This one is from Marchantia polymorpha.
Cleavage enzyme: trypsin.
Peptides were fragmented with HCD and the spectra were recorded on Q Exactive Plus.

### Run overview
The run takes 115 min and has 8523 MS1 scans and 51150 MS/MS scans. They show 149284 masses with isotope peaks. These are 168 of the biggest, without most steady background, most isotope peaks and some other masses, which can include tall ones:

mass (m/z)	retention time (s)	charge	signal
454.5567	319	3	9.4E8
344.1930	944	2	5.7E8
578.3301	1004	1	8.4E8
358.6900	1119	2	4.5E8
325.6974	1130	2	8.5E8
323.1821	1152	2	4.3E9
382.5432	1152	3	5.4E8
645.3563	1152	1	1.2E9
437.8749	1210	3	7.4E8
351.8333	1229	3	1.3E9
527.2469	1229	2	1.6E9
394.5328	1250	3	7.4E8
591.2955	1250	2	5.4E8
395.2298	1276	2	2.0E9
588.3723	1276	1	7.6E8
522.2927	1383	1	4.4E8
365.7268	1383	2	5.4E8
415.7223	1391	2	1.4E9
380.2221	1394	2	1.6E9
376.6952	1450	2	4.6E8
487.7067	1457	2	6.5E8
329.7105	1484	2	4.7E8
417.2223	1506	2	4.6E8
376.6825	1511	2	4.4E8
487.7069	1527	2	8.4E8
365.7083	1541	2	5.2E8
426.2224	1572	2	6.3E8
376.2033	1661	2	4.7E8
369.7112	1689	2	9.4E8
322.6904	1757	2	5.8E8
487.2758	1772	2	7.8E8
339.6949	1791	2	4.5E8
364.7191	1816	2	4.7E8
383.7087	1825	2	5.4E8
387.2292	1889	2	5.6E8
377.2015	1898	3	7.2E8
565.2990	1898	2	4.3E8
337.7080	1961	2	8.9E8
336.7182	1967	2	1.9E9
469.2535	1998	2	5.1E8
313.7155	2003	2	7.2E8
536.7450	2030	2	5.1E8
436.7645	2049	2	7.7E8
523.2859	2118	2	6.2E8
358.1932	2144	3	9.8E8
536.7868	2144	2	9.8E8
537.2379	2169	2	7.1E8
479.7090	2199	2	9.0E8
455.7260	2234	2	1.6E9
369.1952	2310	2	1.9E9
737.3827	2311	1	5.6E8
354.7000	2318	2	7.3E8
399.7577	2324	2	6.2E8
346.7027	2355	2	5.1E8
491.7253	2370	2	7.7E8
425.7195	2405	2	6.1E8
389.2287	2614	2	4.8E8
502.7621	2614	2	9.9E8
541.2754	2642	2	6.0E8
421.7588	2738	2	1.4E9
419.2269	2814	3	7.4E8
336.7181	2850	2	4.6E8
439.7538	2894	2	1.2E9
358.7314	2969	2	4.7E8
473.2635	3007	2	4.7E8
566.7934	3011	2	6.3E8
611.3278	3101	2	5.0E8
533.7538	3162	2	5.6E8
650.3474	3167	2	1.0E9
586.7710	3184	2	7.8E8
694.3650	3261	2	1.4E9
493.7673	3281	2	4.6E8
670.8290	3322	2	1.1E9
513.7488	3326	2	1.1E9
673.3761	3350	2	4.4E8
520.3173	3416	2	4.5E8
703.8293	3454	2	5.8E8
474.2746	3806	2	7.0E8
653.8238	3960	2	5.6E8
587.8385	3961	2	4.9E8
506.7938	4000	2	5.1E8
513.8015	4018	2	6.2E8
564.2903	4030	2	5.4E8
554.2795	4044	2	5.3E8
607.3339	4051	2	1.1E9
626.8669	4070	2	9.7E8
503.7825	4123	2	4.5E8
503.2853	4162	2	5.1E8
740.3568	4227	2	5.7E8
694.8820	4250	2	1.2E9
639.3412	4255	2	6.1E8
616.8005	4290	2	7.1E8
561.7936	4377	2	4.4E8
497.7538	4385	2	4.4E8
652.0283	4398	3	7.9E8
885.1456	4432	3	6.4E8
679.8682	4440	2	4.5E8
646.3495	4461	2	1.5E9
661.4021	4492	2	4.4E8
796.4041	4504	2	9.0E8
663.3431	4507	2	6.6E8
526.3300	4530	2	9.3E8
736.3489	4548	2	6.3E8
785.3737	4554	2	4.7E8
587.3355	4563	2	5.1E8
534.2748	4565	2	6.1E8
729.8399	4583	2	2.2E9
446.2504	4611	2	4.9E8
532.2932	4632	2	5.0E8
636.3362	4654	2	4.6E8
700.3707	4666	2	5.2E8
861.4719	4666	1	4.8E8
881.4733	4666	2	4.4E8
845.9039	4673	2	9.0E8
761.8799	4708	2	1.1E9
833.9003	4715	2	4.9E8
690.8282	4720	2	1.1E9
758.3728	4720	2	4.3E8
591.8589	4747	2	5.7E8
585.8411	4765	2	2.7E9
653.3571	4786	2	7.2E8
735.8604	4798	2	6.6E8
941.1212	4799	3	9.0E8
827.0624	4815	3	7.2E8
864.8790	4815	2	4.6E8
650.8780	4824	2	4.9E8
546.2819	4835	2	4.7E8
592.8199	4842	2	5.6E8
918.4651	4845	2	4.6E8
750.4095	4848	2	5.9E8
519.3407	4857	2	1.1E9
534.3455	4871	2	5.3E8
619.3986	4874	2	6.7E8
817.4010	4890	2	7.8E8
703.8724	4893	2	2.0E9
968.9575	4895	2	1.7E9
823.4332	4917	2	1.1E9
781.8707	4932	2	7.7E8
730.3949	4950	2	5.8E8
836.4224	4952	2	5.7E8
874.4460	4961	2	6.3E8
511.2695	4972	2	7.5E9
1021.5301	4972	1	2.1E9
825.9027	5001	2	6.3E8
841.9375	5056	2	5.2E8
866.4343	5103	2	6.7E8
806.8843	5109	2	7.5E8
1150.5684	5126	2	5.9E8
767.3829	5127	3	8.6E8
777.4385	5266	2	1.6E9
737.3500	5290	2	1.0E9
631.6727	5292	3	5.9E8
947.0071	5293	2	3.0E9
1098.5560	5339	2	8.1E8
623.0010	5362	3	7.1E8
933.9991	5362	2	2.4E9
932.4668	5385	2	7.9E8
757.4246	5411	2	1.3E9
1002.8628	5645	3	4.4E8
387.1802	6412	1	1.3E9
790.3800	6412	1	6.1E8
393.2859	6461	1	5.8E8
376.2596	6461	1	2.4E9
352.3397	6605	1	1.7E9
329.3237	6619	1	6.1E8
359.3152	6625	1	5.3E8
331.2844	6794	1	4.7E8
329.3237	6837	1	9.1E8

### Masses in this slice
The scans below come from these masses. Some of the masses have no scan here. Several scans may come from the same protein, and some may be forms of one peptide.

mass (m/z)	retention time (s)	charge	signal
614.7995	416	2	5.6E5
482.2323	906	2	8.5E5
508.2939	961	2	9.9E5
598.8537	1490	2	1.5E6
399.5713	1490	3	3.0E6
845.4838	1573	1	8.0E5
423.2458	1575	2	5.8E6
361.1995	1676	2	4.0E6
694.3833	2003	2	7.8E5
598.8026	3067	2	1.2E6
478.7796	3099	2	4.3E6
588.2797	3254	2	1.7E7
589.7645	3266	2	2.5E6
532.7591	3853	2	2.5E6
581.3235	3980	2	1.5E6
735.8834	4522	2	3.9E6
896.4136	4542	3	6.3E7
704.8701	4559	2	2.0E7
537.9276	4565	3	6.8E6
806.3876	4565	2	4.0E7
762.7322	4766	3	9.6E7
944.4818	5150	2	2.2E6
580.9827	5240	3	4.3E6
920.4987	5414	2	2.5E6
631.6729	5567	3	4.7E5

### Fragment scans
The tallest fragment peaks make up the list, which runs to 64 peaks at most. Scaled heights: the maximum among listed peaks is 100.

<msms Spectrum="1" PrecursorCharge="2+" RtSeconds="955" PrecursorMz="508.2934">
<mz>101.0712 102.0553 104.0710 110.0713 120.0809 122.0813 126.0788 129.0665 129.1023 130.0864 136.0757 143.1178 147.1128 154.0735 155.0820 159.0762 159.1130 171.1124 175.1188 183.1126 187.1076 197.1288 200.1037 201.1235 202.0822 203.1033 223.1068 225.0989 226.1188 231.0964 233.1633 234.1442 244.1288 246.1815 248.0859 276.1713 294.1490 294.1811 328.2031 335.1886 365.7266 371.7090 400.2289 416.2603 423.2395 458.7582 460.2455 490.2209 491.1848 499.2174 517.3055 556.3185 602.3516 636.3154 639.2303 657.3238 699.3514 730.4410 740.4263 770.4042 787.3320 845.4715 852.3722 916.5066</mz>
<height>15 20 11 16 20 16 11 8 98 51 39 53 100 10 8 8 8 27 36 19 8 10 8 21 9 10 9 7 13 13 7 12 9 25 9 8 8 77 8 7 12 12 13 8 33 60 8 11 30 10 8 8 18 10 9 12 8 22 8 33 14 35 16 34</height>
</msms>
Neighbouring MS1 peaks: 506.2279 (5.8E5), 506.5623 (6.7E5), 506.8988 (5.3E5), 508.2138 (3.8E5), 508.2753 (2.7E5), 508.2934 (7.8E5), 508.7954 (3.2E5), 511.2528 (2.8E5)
Assignment: VADKENIVK
Conf.: 0.99
From: Stress-response A/B barrel domain-containing protein (Mp_3g16580, A0AAF6B1I6)
Peak assignments:
Imm-E: 102.0553
y1-H2O: 129.1023
y1-NH3: 130.0864
a2: 143.1178
y1: 147.1128
b2: 171.1124
internal DK: 244.1288
y2: 246.1815
y6^2: 365.7266
y7^2: 423.2395
y8^2: 458.7582
y5: 602.3516
b6: 657.3238
y6: 730.4410
b7: 770.4042
y7: 845.4715
y8: 916.5066

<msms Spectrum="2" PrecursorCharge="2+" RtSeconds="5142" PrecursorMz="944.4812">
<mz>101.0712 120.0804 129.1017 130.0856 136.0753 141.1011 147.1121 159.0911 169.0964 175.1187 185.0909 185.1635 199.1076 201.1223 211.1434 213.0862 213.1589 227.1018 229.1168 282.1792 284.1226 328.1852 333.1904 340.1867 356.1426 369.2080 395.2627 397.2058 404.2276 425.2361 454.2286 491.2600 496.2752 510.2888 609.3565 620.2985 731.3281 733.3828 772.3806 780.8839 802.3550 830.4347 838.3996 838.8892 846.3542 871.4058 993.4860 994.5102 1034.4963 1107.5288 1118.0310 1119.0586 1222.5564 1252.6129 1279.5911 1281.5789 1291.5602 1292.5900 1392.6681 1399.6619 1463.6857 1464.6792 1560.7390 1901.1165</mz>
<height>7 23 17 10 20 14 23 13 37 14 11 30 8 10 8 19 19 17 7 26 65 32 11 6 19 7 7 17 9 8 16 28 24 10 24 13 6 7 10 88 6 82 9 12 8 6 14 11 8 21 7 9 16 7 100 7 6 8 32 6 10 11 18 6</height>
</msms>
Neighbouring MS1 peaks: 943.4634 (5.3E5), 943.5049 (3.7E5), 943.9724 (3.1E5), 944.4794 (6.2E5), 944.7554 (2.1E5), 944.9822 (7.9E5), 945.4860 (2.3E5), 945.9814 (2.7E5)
Assignment: LVDPALGDNYPLESAWK
Conf.: 0.99
From: Uncharacterized protein (AXG93_1520s1430, A0A176VGD1)
Peak assignments:
y1-H2O: 129.1017
y1-NH3: 130.0856
Imm-Y: 136.0753
internal PA-CO: 141.1011
y1: 147.1121
Imm-W: 159.0911
internal PA: 169.0964
internal DP-CO: 185.0909
a2: 185.1635
internal PL: 211.1434
internal DP: 213.0862
b2: 213.1589
internal PAL: 282.1792
internal DPA: 284.1226
b3: 328.1852
y2: 333.1904
internal PLE: 340.1867
internal DPAL: 397.2058
y3: 404.2276
b4: 425.2361
internal PALGD: 454.2286
y4: 491.2600
b5: 496.2752
b6: 609.3565
y5: 620.2985
y6: 733.3828
y14-NH3^2: 772.3806
y14^2: 780.8839
y7: 830.4347
y15^2: 838.3996
y8: 993.4860
y9: 1107.5288
y10: 1222.5564
y11: 1279.5911
y12: 1392.6681
y14: 1560.7390

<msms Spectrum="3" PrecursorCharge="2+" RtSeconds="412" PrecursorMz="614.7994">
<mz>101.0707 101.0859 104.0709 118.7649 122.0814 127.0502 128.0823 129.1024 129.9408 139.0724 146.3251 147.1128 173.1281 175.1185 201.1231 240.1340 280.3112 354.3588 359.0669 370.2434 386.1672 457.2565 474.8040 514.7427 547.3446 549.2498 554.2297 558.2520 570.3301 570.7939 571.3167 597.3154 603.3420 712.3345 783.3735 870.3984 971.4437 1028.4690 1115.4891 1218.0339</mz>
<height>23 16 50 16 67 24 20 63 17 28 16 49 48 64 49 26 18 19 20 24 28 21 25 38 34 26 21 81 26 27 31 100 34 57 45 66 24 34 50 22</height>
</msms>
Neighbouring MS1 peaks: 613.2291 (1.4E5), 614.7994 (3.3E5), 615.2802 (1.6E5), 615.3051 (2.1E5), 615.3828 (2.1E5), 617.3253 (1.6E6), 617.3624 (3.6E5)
Assignment: ISGTSADGAGQHK
Conf.: 0.99
From: Uncharacterized protein (AXG93_1520s1430, A0A176VGD1)
Peak assignments:
Imm-Q: 101.0707
y1-H2O: 129.1024
y1: 147.1128
a2: 173.1281
b2: 201.1231
b3-H2O: 240.1340
y11^2: 514.7427
y12-H2O^2: 549.2498
y12^2: 558.2520
y6: 597.3154
y7: 712.3345
y8: 783.3735
y9: 870.3984
y10: 971.4437
y11: 1028.4690
y12: 1115.4891

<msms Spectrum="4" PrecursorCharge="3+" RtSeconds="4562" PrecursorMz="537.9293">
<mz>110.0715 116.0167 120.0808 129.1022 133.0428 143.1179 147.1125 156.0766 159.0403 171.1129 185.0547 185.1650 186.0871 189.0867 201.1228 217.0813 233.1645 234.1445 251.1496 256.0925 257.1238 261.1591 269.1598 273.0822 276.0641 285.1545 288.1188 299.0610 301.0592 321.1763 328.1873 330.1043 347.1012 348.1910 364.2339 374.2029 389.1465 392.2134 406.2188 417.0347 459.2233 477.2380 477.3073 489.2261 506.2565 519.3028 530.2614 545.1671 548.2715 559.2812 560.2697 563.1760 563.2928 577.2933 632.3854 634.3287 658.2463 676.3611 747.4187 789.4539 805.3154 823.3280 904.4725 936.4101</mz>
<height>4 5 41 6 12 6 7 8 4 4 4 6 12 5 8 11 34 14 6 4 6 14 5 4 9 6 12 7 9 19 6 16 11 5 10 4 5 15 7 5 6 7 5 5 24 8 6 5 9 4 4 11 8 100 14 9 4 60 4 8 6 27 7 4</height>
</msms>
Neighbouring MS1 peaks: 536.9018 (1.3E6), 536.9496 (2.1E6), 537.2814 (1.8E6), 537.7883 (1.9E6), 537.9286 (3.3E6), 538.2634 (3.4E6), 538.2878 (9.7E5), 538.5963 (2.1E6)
Assignment: FLSEAC(+57.02)DLVANASSK
Conf.: 0.99
From: Small ribosomal subunit protein uS2c (rps2, P06354)
Peak assignments:
Imm-F: 120.0808
y1-H2O: 129.1022
Imm-C(cam): 133.0428
internal VA-CO: 143.1179
y1: 147.1125
internal VA: 171.1129
internal AN: 186.0871
internal SE-CO: 189.0867
internal LS: 201.1228
internal SE: 217.0813
a2: 233.1645
y2: 234.1445
internal ANA: 257.1238
b2: 261.1591
internal C(+57.02)D: 276.0641
internal VAN: 285.1545
internal SEA: 288.1188
y3: 321.1763
internal DLV: 328.1873
internal AC(+57.02)D: 347.1012
b3: 348.1910
y4-H2O: 374.2029
internal C(+57.02)DL: 389.1465
y4: 392.2134
b4-H2O: 459.2233
b4: 477.2380
y5-NH3: 489.2261
y5: 506.2565
b5-H2O: 530.2614
b5: 548.2715
y6-H2O: 559.2812
y6-NH3: 560.2697
y6: 577.2933
y7: 676.3611
b7-H2O: 805.3154
b7: 823.3280
y9: 904.4725
b8: 936.4101

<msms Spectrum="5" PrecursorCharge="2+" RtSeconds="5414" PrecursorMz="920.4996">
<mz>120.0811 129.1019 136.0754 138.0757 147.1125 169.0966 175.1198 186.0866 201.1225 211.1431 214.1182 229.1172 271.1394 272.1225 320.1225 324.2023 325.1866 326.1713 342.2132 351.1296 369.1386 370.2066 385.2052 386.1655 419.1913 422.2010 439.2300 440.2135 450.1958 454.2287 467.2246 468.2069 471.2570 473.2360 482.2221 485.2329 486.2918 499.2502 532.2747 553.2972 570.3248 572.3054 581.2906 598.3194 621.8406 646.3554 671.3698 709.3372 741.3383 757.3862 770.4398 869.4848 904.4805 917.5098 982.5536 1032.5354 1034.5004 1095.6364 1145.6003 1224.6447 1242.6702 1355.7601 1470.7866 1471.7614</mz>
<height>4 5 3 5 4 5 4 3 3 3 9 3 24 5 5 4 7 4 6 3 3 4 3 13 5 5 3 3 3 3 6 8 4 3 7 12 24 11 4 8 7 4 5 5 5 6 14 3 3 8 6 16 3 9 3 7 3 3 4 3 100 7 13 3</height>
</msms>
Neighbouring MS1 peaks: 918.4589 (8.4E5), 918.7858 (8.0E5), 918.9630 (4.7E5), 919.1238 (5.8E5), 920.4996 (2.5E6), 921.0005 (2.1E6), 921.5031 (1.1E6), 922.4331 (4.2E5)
Assignment: VNGVDIPLDFVGQPLEK
Conf.: 0.99
From: NAD(P)-binding domain-containing protein (AXG93_3242s1160, A0A176WHX4)
Peak assignments:
Imm-F: 120.0811
y1-H2O: 129.1019
y1: 147.1125
internal GQ: 186.0866
internal DI-CO: 201.1225
internal IP: 211.1431
b2: 214.1182
internal DI: 229.1172
b3: 271.1394
internal GVD: 272.1225
internal DIP: 326.1713
a4: 342.2132
b4: 370.2066
internal GVDI: 385.2052
internal NGVD: 386.1655
internal DFVG: 419.1913
b5-H2O: 467.2246
b5-NH3: 468.2069
internal PLDF: 473.2360
b5: 485.2329
y4: 486.2918
a6: 570.3248
internal PLDFV: 572.3054
b6-NH3: 581.2906
b6: 598.3194
y11^2: 621.8406
y6: 671.3698
y7: 770.4398
y8: 917.5098
y9: 1032.5354
y11: 1242.6702
y12: 1355.7601
y13: 1470.7866

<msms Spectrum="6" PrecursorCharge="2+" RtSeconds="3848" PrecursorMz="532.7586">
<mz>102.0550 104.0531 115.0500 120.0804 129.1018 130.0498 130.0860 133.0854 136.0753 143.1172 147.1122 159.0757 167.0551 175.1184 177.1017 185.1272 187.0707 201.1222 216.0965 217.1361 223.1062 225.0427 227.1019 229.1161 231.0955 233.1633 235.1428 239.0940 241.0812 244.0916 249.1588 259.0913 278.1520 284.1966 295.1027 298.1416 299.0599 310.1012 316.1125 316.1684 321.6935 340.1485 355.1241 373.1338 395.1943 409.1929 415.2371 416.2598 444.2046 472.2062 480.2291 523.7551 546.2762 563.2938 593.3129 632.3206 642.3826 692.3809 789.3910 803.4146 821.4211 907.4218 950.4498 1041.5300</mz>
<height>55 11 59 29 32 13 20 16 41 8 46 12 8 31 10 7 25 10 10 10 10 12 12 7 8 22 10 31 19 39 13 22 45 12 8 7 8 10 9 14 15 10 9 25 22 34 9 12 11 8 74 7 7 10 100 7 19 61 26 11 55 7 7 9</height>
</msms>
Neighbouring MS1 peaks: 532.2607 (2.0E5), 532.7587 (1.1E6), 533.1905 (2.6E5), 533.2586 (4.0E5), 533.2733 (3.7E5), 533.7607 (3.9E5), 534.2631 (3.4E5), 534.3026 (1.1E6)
Assignment: GGEEVIAMMK
Conf.: 0.99
From: Uncharacterized protein (AXG93_3415s1130, A0A176WG00)
Peak assignments:
Imm-E: 102.0550
Imm-M: 104.0531
b2: 115.0500
y1-H2O: 129.1018
y1-NH3: 130.0860
y1: 147.1122
internal GE-CO: 159.0757
internal IA: 185.1272
internal GE: 187.0707
internal EV-CO: 201.1222
a3: 216.0965
internal EV: 229.1161
internal EE-CO: 231.0955
internal EE-H2O: 241.0812
b3: 244.0916
internal EE: 259.0913
y2: 278.1520
internal VIA: 284.1966
internal GEE: 316.1125
internal IAM: 316.1684
b4-H2O: 355.1241
b4: 373.1338
y3: 409.1929
internal VIAM: 415.2371
a5: 444.2046
b5: 472.2062
y4: 480.2291
p-H2O^2: 523.7551
y5: 593.3129
y6: 692.3809
y7-H2O: 803.4146
y7: 821.4211

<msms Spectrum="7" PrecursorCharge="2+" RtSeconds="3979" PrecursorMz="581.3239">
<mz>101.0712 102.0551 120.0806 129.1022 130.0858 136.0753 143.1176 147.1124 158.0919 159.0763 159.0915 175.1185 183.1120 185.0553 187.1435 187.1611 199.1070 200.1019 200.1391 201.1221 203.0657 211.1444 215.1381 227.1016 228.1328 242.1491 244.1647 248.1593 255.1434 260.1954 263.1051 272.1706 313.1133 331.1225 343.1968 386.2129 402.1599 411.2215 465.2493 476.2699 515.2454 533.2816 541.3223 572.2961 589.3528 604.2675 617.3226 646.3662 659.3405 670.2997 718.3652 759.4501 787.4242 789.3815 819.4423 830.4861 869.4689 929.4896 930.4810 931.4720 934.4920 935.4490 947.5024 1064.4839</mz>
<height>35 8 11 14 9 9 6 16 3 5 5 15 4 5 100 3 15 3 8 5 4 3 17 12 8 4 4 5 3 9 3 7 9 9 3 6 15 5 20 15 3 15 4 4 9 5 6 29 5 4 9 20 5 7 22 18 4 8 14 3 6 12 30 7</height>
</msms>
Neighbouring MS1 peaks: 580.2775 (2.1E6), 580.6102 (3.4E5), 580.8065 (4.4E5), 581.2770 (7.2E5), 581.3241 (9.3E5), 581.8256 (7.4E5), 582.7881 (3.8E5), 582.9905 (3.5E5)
Assignment: TIQTEISELK
Conf.: 0.99
From: Uncharacterized protein (Mp_3g18960, A0AAF6B2D4)
Peak assignments:
Imm-Q: 101.0712
Imm-E: 102.0551
y1-H2O: 129.1022
y1-NH3: 130.0858
y1: 147.1124
a2: 187.1435
b2: 215.1381
y2: 260.1954
b3: 343.1968
y8-H2O^2: 465.2493
y4: 476.2699
y5: 589.3528
y7: 819.4423
y8-H2O: 929.4896
y8-NH3: 930.4810
y8: 947.5024

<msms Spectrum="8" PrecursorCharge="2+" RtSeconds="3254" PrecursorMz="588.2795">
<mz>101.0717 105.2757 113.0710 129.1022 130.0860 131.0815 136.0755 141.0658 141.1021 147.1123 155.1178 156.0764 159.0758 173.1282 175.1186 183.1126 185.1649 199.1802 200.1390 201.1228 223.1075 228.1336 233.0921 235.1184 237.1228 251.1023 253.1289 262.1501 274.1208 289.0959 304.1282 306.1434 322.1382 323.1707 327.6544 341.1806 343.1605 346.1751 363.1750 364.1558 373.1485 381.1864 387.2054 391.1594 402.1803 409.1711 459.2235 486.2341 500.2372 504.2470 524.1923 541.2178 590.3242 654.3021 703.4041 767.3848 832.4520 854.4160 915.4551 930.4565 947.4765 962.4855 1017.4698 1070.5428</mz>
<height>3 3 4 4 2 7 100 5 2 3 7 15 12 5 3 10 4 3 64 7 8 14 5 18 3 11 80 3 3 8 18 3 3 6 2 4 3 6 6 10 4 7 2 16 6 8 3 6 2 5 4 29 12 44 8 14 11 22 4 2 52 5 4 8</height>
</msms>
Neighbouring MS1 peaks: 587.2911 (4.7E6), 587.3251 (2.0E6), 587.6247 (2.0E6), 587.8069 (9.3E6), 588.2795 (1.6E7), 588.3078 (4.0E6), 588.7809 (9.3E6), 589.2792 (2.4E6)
Assignment: no reliable match

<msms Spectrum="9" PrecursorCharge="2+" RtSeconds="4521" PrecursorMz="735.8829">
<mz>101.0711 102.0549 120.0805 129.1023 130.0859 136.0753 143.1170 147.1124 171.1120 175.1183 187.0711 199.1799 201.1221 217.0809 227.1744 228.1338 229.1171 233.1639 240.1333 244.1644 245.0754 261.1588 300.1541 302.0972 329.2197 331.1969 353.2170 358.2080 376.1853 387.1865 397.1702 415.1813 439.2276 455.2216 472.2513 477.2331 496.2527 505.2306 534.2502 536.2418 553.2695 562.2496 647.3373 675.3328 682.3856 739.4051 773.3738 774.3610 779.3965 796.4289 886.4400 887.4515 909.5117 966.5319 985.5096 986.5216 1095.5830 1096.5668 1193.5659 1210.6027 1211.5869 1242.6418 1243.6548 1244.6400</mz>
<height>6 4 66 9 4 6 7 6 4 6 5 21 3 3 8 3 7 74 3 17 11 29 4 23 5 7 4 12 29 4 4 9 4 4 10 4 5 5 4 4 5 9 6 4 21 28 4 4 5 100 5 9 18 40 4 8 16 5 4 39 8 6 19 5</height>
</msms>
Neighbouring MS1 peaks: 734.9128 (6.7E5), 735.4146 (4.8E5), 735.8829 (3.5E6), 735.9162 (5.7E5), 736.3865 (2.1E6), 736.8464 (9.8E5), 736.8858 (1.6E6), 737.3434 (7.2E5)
Assignment: FLDEGLGGPLNNPK
Conf.: 0.99
From: Coiled-coil domain-containing protein 86 (AXG93_1670s1110, A0A176WFT6)
Peak assignments:
Imm-E: 102.0549
Imm-F: 120.0805
y1-H2O: 129.1023
y1-NH3: 130.0859
internal GL-CO: 143.1170
y1: 147.1124
internal GL: 171.1120
internal EG: 187.0711
internal LD-CO: 201.1221
internal DE-CO: 217.0809
internal LN: 228.1338
internal LD: 229.1171
a2: 233.1639
y2: 244.1644
internal DE: 245.0754
b2: 261.1588
internal EGL: 300.1541
internal DEG: 302.0972
y3: 358.2080
b3: 376.1853
internal LDEG: 415.1813
internal PLNN: 439.2276
y4-NH3: 455.2216
y4: 472.2513
a4: 477.2331
b4: 505.2306
a5: 534.2502
b5: 562.2496
a6: 647.3373
b6: 675.3328
y6: 682.3856
y7: 739.4051
y8-NH3: 779.3965
y8: 796.4289
y9: 909.5117
y10: 966.5319
y11: 1095.5830
y12-NH3: 1193.5659
y12: 1210.6027

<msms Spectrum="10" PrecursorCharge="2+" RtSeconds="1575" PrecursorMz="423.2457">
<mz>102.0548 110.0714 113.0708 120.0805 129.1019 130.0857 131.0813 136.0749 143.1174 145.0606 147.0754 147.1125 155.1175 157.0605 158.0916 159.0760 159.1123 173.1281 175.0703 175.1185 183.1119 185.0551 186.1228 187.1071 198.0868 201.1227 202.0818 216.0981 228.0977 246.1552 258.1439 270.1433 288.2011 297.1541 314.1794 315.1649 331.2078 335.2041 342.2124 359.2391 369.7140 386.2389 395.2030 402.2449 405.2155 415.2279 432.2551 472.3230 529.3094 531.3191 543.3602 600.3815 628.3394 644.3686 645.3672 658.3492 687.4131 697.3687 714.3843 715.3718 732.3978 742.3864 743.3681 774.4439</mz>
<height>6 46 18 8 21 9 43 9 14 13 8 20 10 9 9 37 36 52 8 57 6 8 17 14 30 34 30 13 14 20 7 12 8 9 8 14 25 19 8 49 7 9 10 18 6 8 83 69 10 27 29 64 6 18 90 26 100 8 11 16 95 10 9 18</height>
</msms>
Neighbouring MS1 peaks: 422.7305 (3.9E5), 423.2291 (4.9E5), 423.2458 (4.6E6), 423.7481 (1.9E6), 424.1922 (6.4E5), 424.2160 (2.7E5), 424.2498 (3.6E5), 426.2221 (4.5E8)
Assignment: ASSGAILAR
Conf.: 0.99
From: Importin N-terminal domain-containing protein (Mp_6g14940, A0AAF6BS56)
Peak assignments:
a2: 131.0813
y1-NH3: 158.0916
b2: 159.0760
y1: 175.1185
internal SGA-H2O: 198.0868
internal SGA: 216.0981
b3-H2O: 228.0977
y2: 246.1552
y7-H2O^2: 335.2041
y3-NH3: 342.2124
y3: 359.2391
y4: 472.3230
y5: 543.3602
y6: 600.3815
y7: 687.4131
y8: 774.4439
Probably mixed in: LSNVTGVR/2 at m/z 423.25, with b2 201.1227, b3 315.1649, y3 331.2078, y4 432.2551, y6 645.3672, y7 732.3978

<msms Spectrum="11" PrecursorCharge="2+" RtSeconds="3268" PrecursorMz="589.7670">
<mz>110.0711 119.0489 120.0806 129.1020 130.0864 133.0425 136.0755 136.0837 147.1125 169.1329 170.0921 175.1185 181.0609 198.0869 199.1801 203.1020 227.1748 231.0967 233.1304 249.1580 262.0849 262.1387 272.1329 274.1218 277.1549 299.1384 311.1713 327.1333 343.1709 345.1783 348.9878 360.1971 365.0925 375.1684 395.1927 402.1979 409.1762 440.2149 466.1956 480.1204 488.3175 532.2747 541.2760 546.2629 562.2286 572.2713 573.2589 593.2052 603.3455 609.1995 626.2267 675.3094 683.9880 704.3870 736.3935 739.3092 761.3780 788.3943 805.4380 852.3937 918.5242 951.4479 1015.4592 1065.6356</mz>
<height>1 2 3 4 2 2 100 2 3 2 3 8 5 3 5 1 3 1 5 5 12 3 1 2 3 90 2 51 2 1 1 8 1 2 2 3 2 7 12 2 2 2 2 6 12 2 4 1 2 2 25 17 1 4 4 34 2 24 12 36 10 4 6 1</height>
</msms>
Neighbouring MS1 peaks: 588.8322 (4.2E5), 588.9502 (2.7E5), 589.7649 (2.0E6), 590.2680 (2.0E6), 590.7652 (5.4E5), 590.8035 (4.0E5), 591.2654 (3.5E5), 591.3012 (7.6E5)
Assignment: YYILC(+57.02)GM(+15.99)DK
Conf.: 0.99
From: AB hydrolase-1 domain-containing protein (AXG93_1658s1050, A0A176WL56)
Peak assignments:
y1-H2O: 129.1020
y1-NH3: 130.0864
Imm-C(cam): 133.0425
Imm-Y: 136.0755
y1: 147.1125
internal IL-CO: 199.1801
internal IL: 227.1748
internal YI-CO: 249.1580
y2: 262.1387
internal LC(+57.02): 274.1218
internal YI: 277.1549
a2: 299.1384
b2: 327.1333
y3-CH4SO: 345.1783
internal C(+57.02)GM(+15.99): 365.0925
y4-CH4SO: 402.1979
y3: 409.1762
b3: 440.2149
y4: 466.1956
internal C(+57.02)GM(+15.99)D: 480.1204
y5-CH4SO: 562.2286
y5-NH3: 609.1995
y5: 626.2267
y6-CH4SO: 675.3094
y6: 739.3092
y7-CH4SO: 788.3943
y7: 852.3937
y8: 1015.4592
Probably mixed in: NM(+15.99)LTTDLVTR/2 at m/z 590.30, with y1 175.1185, b2 262.0849, b3 375.1684, y4 488.3175, y5 603.3455, y7 805.4380, y8 918.5242

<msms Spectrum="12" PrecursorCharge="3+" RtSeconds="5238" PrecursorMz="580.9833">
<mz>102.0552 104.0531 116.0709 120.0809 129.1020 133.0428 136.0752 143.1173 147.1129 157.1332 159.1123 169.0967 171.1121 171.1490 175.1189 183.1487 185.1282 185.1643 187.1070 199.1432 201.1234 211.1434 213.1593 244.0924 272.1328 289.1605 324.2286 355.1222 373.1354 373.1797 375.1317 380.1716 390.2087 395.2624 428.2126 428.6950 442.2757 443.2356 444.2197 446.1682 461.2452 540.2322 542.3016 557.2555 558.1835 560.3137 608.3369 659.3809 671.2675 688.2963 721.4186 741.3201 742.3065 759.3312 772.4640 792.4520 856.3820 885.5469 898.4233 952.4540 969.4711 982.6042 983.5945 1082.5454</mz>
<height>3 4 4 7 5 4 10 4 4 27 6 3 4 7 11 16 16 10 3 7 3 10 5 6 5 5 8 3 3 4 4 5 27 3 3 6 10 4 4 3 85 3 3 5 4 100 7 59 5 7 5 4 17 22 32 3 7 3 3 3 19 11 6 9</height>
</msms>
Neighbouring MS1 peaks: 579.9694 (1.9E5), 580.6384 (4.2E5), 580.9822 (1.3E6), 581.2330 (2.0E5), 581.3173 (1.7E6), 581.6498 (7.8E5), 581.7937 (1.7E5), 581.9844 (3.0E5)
Assignment: ALENEMAPILVVATNR
Conf.: 0.95
From: RuvB-like helicase (AXG93_1617s1250, A0A176W6I0)
Peak assignments:
Imm-E: 102.0552
Imm-M: 104.0531
internal VA-CO: 143.1173
a2: 157.1332
internal AP: 169.0967
internal VA: 171.1121
internal VV-CO: 171.1490
y1: 175.1189
internal PI-CO: 183.1487
b2: 185.1282
internal LV-CO: 185.1643
internal VV: 199.1432
internal PI: 211.1434
internal LV: 213.1593
internal EN: 244.0924
y2-NH3: 272.1328
y2: 289.1605
internal PIL: 324.2286
internal ENE-H2O: 355.1222
internal ENE: 373.1354
y3-NH3: 373.1797
internal NEM: 375.1317
y3: 390.2087
internal APIL: 395.2624
b4: 428.2126
y4-H2O: 443.2356
y4-NH3: 444.2197
internal NEMA: 446.1682
y4: 461.2452
b5-NH3: 540.2322
y5-H2O: 542.3016
b5: 557.2555
y5: 560.3137
y6: 659.3809
b6-NH3: 671.2675
b6: 688.2963
b7-H2O: 741.3201
b7-NH3: 742.3065
b7: 759.3312
y7: 772.4640
b8: 856.3820
y8: 885.5469
b9: 969.4711
y9: 982.6042
b10: 1082.5454

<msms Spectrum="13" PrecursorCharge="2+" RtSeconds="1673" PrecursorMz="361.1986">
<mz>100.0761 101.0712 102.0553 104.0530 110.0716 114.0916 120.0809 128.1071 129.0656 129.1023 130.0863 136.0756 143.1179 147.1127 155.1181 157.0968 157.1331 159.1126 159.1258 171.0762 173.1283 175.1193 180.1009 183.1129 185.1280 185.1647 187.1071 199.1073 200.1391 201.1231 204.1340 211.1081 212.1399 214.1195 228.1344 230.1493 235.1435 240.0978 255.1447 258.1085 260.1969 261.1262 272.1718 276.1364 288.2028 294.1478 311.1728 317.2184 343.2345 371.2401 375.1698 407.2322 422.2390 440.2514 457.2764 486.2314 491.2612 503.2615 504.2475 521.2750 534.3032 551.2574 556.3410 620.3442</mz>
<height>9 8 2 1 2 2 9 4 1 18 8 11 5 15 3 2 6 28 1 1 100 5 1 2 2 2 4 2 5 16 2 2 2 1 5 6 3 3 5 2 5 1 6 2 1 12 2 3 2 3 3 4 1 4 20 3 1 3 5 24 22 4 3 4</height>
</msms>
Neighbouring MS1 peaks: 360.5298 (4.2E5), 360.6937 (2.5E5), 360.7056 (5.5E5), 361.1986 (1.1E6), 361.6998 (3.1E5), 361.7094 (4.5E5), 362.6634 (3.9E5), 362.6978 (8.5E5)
Assignment: unidentified

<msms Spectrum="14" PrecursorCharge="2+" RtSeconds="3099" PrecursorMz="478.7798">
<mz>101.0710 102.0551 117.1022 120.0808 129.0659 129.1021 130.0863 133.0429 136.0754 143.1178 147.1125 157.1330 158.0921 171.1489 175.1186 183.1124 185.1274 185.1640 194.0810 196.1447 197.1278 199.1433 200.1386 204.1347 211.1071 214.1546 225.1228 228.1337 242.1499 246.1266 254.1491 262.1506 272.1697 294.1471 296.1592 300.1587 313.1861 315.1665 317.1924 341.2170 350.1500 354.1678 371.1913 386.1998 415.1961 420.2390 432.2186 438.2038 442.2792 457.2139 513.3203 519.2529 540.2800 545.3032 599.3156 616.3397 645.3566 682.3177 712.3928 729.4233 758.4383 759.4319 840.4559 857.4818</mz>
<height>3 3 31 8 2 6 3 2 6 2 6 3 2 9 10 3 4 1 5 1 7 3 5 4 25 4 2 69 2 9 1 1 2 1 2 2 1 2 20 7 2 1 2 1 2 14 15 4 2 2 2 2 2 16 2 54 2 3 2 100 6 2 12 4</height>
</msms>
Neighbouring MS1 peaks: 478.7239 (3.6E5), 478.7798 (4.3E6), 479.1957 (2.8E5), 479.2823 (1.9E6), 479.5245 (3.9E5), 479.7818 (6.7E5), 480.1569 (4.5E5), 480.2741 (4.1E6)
Assignment: VQIALDAAR
Conf.: 0.99
From: Uncharacterized protein (AXG93_1520s1430, A0A176VGD1)
Peak assignments:
Imm-Q: 101.0710
internal IA-CO: 157.1330
y1-NH3: 158.0921
y1: 175.1186
internal IA: 185.1274
a2: 200.1386
b2-NH3: 211.1071
internal QI-CO: 214.1546
b2: 228.1337
internal QI: 242.1499
y6-NH3^2: 300.1587
internal QIA: 313.1861
y3: 317.1924
b3: 341.2170
internal ALDA: 371.1913
y4-NH3: 415.1961
y8-H2O^2: 420.2390
y4: 432.2186
y5: 545.3032
y6-NH3: 599.3156
y6: 616.3397
y7-NH3: 712.3928
y7: 729.4233
y8-NH3: 840.4559
y8: 857.4818

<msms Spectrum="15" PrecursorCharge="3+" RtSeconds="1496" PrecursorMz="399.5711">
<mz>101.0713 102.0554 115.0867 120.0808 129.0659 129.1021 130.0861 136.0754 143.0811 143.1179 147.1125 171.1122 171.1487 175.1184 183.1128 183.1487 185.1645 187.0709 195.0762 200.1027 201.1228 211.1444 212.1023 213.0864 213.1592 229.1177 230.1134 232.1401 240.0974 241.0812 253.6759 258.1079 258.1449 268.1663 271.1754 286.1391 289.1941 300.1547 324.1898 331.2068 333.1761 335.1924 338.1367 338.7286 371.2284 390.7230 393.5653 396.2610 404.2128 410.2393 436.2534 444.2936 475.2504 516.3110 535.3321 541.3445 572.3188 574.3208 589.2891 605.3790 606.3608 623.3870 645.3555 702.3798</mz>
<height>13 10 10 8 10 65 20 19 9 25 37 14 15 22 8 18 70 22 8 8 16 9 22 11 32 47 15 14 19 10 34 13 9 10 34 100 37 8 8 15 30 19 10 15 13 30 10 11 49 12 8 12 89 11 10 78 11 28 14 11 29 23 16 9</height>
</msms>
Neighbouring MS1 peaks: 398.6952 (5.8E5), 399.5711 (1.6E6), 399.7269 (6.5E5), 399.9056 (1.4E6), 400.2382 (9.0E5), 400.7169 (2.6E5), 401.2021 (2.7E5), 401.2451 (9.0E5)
Assignment: QVKPVAVAAGEK
Conf.: 0.99
From: Uncharacterized protein (Mp_3g18960, A0AAF6B2D4)
Peak assignments:
a1: 101.0713
Imm-E: 102.0554
y1-H2O: 129.1021
y1-NH3: 130.0861
y1: 147.1125
internal AAG: 200.1027
internal AGE-H2O: 240.0974
internal AGE: 258.1079
y2-H2O: 258.1449
b5-NH3^2: 268.1663
y3: 333.1761
p-H2O^3: 393.5653
internal KPVA: 396.2610
y4: 404.2128
b4-NH3: 436.2534
y5: 475.2504
y6: 574.3208
b6-H2O: 605.3790
b6-NH3: 606.3608
b6: 623.3870
y7: 645.3555

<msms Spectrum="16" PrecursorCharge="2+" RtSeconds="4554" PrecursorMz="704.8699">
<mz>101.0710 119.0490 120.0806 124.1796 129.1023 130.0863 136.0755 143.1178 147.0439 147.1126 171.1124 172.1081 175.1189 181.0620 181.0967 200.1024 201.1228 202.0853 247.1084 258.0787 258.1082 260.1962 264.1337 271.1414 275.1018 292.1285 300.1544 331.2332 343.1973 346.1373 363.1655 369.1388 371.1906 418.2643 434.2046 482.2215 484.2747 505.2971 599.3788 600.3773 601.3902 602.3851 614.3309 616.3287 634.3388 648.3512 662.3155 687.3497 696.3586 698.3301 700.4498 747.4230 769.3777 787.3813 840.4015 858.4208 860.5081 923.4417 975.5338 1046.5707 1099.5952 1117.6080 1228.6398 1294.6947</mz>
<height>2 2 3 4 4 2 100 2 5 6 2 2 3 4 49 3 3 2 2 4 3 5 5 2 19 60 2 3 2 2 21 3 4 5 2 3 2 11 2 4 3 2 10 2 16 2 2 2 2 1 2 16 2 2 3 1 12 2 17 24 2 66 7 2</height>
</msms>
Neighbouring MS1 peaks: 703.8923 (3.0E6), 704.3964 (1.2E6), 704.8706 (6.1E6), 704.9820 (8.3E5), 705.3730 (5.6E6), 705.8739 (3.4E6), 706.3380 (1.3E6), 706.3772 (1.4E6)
Assignment: YQAADLIESSALK
Conf.: 0.99
From: Small ribosomal subunit protein uS2c (rps2, P06354)
Peak assignments:
Imm-Q: 101.0710
y1-H2O: 129.1023
y1-NH3: 130.0863
Imm-Y: 136.0755
y1: 147.1126
internal QA-CO: 172.1081
internal QA: 200.1024
internal AAD: 258.1082
y2: 260.1962
a2: 264.1337
internal QAA: 271.1414
b2-NH3: 275.1018
b2: 292.1285
internal ADL: 300.1544
y3: 331.2332
b3-NH3: 346.1373
b3: 363.1655
internal AADL: 371.1906
y4: 418.2643
b4: 434.2046
y5: 505.2971
y12-H2O^2: 614.3309
y6-H2O: 616.3287
y6: 634.3388
b6: 662.3155
p-NH3^2: 696.3586
y7: 747.4230
y8: 860.5081
y9: 975.5338
y10: 1046.5707
y11-H2O: 1099.5952
y11: 1117.6080
y12-NH3: 1228.6398

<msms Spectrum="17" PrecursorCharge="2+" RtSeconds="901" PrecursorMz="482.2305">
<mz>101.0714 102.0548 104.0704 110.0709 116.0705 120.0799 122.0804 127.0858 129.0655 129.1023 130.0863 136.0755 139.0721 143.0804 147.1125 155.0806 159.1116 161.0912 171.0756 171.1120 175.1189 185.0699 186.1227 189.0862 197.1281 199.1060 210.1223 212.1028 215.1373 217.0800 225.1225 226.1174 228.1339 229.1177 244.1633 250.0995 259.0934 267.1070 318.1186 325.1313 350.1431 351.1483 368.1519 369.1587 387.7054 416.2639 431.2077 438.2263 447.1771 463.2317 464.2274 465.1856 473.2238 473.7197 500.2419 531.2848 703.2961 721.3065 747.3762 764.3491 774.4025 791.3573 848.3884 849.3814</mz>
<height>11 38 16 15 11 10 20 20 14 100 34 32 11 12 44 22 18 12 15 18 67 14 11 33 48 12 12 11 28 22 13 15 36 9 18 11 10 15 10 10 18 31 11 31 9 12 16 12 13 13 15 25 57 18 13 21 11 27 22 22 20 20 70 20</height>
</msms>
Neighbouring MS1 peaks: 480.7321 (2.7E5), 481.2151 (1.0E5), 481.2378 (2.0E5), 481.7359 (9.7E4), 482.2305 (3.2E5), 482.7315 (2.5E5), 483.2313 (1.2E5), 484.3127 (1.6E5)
Assignment: no confident match

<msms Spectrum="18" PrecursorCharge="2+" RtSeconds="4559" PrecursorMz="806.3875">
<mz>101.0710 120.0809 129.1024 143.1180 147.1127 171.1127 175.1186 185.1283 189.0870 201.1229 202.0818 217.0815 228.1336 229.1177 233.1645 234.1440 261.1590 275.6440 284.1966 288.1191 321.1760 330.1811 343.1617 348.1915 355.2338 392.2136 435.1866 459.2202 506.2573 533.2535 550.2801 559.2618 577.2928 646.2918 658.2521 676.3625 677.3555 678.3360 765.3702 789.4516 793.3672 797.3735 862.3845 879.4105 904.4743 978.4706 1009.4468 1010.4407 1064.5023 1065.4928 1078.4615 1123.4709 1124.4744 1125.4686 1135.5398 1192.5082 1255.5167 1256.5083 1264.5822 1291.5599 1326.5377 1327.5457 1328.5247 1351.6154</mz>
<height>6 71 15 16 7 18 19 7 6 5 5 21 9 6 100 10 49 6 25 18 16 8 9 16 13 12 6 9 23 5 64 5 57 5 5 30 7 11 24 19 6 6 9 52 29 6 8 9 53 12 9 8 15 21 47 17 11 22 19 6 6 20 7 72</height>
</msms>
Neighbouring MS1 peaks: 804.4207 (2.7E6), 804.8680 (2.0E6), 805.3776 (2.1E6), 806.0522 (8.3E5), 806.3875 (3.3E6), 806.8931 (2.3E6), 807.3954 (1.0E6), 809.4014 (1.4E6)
Same neutral mass as scan 4, in a different charge state and at about the same time. Shared peaks include that scan's y1, y2, y3, y4, y5, y6, y7 and y9.
Assignment: FLSEAC(+57.02)DLVANASSK
Conf.: 0.99
From: Small ribosomal subunit protein uS2c (rps2, P06354)
Peak assignments:
Imm-F: 120.0809
y1-H2O: 129.1024
internal VA-CO: 143.1180
y1: 147.1127
internal VA: 171.1127
internal SE-CO: 189.0870
internal LS: 201.1229
internal SE: 217.0815
internal DL: 229.1177
a2: 233.1645
y2: 234.1440
b2: 261.1590
internal LVA: 284.1966
internal SEA: 288.1191
y3: 321.1760
b3-H2O: 330.1811
b3: 348.1915
y4: 392.2136
b4-H2O: 459.2202
y5: 506.2573
y6: 577.2928
y7: 676.3625
y8: 789.4516
y9: 904.4743
y10: 1064.5023
y11: 1135.5398
y12: 1264.5822
y13: 1351.6154

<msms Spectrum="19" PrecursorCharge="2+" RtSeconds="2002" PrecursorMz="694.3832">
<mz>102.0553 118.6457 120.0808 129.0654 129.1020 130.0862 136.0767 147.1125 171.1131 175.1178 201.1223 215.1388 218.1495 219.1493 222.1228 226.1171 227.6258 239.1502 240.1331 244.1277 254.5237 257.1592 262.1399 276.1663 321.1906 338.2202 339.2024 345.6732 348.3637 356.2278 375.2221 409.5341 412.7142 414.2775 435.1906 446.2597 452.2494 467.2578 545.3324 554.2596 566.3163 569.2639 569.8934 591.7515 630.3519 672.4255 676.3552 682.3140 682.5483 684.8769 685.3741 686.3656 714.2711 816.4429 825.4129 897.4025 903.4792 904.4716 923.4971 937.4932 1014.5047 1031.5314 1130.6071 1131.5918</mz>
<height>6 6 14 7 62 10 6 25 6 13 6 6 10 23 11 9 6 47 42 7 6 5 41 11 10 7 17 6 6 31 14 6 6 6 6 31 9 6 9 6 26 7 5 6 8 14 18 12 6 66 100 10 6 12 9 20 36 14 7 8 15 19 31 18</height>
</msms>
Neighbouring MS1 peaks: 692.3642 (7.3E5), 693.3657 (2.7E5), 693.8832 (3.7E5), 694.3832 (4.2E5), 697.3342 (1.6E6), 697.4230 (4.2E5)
Assignment: QKVQSGDVVAIDK via the M+1 peak
Conf.: 0.99
From: RuvB-like helicase (AXG93_1617s1250, A0A176W6I0)
Peak assignments:
y1-H2O: 129.1020
y1-NH3: 130.0862
y1: 147.1125
internal VA: 171.1131
b2-H2O: 239.1502
b2-NH3: 240.1331
y2-H2O: 244.1277
b2: 257.1592
y2: 262.1399
b3-H2O: 338.2202
b3-NH3: 339.2024
b3: 356.2278
y3: 375.2221
b8-H2O^2: 412.7142
y4: 446.2597
y9^2: 452.2494
b4-NH3: 467.2578
y5: 545.3324
p-H2O^2: 684.8769
p-NH3^2: 685.3741
y8: 816.4429
b8-NH3: 825.4129
y9: 903.4792
b9-H2O: 923.4971
y10-NH3: 1014.5047
y10: 1031.5314
y11: 1130.6071

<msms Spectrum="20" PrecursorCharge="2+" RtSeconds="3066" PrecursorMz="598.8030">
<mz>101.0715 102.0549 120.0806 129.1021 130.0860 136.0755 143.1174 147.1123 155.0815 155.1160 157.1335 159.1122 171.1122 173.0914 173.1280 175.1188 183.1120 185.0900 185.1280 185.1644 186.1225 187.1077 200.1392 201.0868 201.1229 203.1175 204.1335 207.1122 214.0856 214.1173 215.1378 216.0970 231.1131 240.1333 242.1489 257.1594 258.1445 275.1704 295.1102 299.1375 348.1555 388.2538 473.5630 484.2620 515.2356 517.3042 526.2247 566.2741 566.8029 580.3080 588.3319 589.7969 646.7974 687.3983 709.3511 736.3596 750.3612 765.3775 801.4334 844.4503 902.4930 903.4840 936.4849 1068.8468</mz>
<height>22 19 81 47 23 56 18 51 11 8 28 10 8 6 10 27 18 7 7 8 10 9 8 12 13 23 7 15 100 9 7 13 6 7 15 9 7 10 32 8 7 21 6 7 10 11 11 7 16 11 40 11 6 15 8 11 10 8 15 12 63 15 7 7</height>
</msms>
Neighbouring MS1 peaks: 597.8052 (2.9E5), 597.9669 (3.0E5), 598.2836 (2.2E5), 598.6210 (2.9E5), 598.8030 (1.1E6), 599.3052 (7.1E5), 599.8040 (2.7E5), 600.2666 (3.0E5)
Assignment: FM(+15.99)TNVAELQK
Conf.: 0.99
From: Uncharacterized protein (AXG93_1520s1430, A0A176VGD1)
Peak assignments:
Imm-Q: 101.0715
Imm-E: 102.0549
Imm-F: 120.0806
y1-H2O: 129.1021
y1-NH3: 130.0860
y1: 147.1123
b2-CH4SO: 231.1131
y2-H2O: 257.1594
y2-NH3: 258.1445
y2: 275.1704
b2: 295.1102
y3: 388.2538
p-CH4SO^2: 566.8029
y5: 588.3319
p-H2O^2: 589.7969
y6: 687.3983
y7: 801.4334
y8: 902.4930

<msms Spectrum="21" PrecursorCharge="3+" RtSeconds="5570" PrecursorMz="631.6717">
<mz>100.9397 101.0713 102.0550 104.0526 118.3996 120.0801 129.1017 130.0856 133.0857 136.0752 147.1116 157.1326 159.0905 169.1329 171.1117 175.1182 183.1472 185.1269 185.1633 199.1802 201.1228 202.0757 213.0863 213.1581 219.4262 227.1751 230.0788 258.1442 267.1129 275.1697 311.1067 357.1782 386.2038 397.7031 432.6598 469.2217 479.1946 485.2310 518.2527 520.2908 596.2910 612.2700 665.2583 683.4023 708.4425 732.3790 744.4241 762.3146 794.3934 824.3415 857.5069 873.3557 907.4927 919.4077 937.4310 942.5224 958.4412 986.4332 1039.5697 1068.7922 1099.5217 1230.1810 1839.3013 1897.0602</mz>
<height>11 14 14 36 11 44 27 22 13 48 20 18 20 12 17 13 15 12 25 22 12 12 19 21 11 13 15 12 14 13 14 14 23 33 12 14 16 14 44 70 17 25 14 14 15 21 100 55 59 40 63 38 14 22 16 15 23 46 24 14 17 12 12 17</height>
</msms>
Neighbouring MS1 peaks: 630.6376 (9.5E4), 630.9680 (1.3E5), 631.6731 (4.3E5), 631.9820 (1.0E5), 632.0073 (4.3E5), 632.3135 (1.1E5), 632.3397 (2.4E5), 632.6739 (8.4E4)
Assignment: YM(+15.99)TSLPDIVIIIDQQK
Conf.: 0.99
From: Small ribosomal subunit protein uS2c (rps2, P06354)
Peak assignments:
Imm-Q: 101.0713
Imm-M: 104.0526
y1-H2O: 129.1017
y1-NH3: 130.0856
Imm-Y: 136.0752
y1: 147.1116
y2-NH3: 258.1442
y2: 275.1697
b2: 311.1067
internal IDQ: 357.1782
y3-NH3: 386.2038
internal IDQQ: 485.2310
y4: 518.2527
b5: 612.2700
y6: 744.4241
b7: 824.3415
y7: 857.5069
b8-H2O: 919.4077
b8: 937.4310

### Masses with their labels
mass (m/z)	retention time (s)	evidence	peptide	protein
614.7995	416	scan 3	ISGTSADGAGQHK	Uncharacterized protein (A0A176VGD1)
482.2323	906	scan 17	not assigned	-
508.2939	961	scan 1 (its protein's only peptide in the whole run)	VADKENIVK	Stress-response A/B barrel domain-containing protein (A0AAF6B1I6) (rests on one peptide)
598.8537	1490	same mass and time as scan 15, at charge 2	QVKPVAVAAGEK	Uncharacterized protein (A0AAF6B2D4)
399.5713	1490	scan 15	QVKPVAVAAGEK	Uncharacterized protein (A0AAF6B2D4)
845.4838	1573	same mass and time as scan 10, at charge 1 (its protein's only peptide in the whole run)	ASSGAILAR	Importin N-terminal domain-containing protein (A0AAF6BS56) (rests on one peptide)
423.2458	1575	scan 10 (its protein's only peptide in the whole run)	ASSGAILAR	Importin N-terminal domain-containing protein (A0AAF6BS56) (rests on one peptide)
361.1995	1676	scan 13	not assigned	-
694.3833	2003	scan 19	QKVQSGDVVAIDK via the M+1 peak	RuvB-like helicase (A0A176W6I0)
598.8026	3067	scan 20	FM(+15.99)TNVAELQK	Uncharacterized protein (A0A176VGD1)
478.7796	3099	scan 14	VQIALDAAR	Uncharacterized protein (A0A176VGD1)
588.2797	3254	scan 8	not assigned	-
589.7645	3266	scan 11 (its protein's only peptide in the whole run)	YYILC(+57.02)GM(+15.99)DK	AB hydrolase-1 domain-containing protein (A0A176WL56) (rests on one peptide)
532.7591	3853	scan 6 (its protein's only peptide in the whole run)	GGEEVIAMMK	Uncharacterized protein (A0A176WG00) (rests on one peptide)
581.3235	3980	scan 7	TIQTEISELK	Uncharacterized protein (A0AAF6B2D4)
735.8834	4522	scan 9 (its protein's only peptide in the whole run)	FLDEGLGGPLNNPK	Coiled-coil domain-containing protein 86 (A0A176WFT6) (rests on one peptide)
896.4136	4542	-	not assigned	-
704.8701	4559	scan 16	YQAADLIESSALK	rps2
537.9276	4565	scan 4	FLSEAC(+57.02)DLVANASSK	rps2
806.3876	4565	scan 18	FLSEAC(+57.02)DLVANASSK	rps2
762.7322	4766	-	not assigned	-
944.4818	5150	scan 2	LVDPALGDNYPLESAWK	Uncharacterized protein (A0A176VGD1)
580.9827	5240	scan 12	ALENEMAPILVVATNR	RuvB-like helicase (A0A176W6I0)
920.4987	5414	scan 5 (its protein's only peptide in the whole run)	VNGVDIPLDFVGQPLEK	NAD(P)-binding domain-containing protein (A0A176WHX4) (rests on one peptide)
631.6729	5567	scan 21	YM(+15.99)TSLPDIVIIIDQQK	rps2

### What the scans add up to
- Scans 2, 3, 14 and 20: 4 peptides of Uncharacterized protein (AXG93_1520s1430, A0A176VGD1). These scans cover residues 65-74, 449-457, 557-569 and 595-611 of its 665 residues.
- Scans 4, 16, 18 and 21: 3 peptides of Small ribosomal subunit protein uS2c (rps2, P06354). These scans cover residues 53-67, 78-90 and 157-172 of its 235 residues.
- Scans 7 and 15: 2 peptides of Uncharacterized protein (Mp_3g18960, A0AAF6B2D4). These scans cover residues 160-169 and 171-182 of its 313 residues.
- Scans 12 and 19: 2 peptides of RuvB-like helicase (AXG93_1617s1250, A0A176W6I0). These scans cover residues 182-194 and 312-327 of its 464 residues.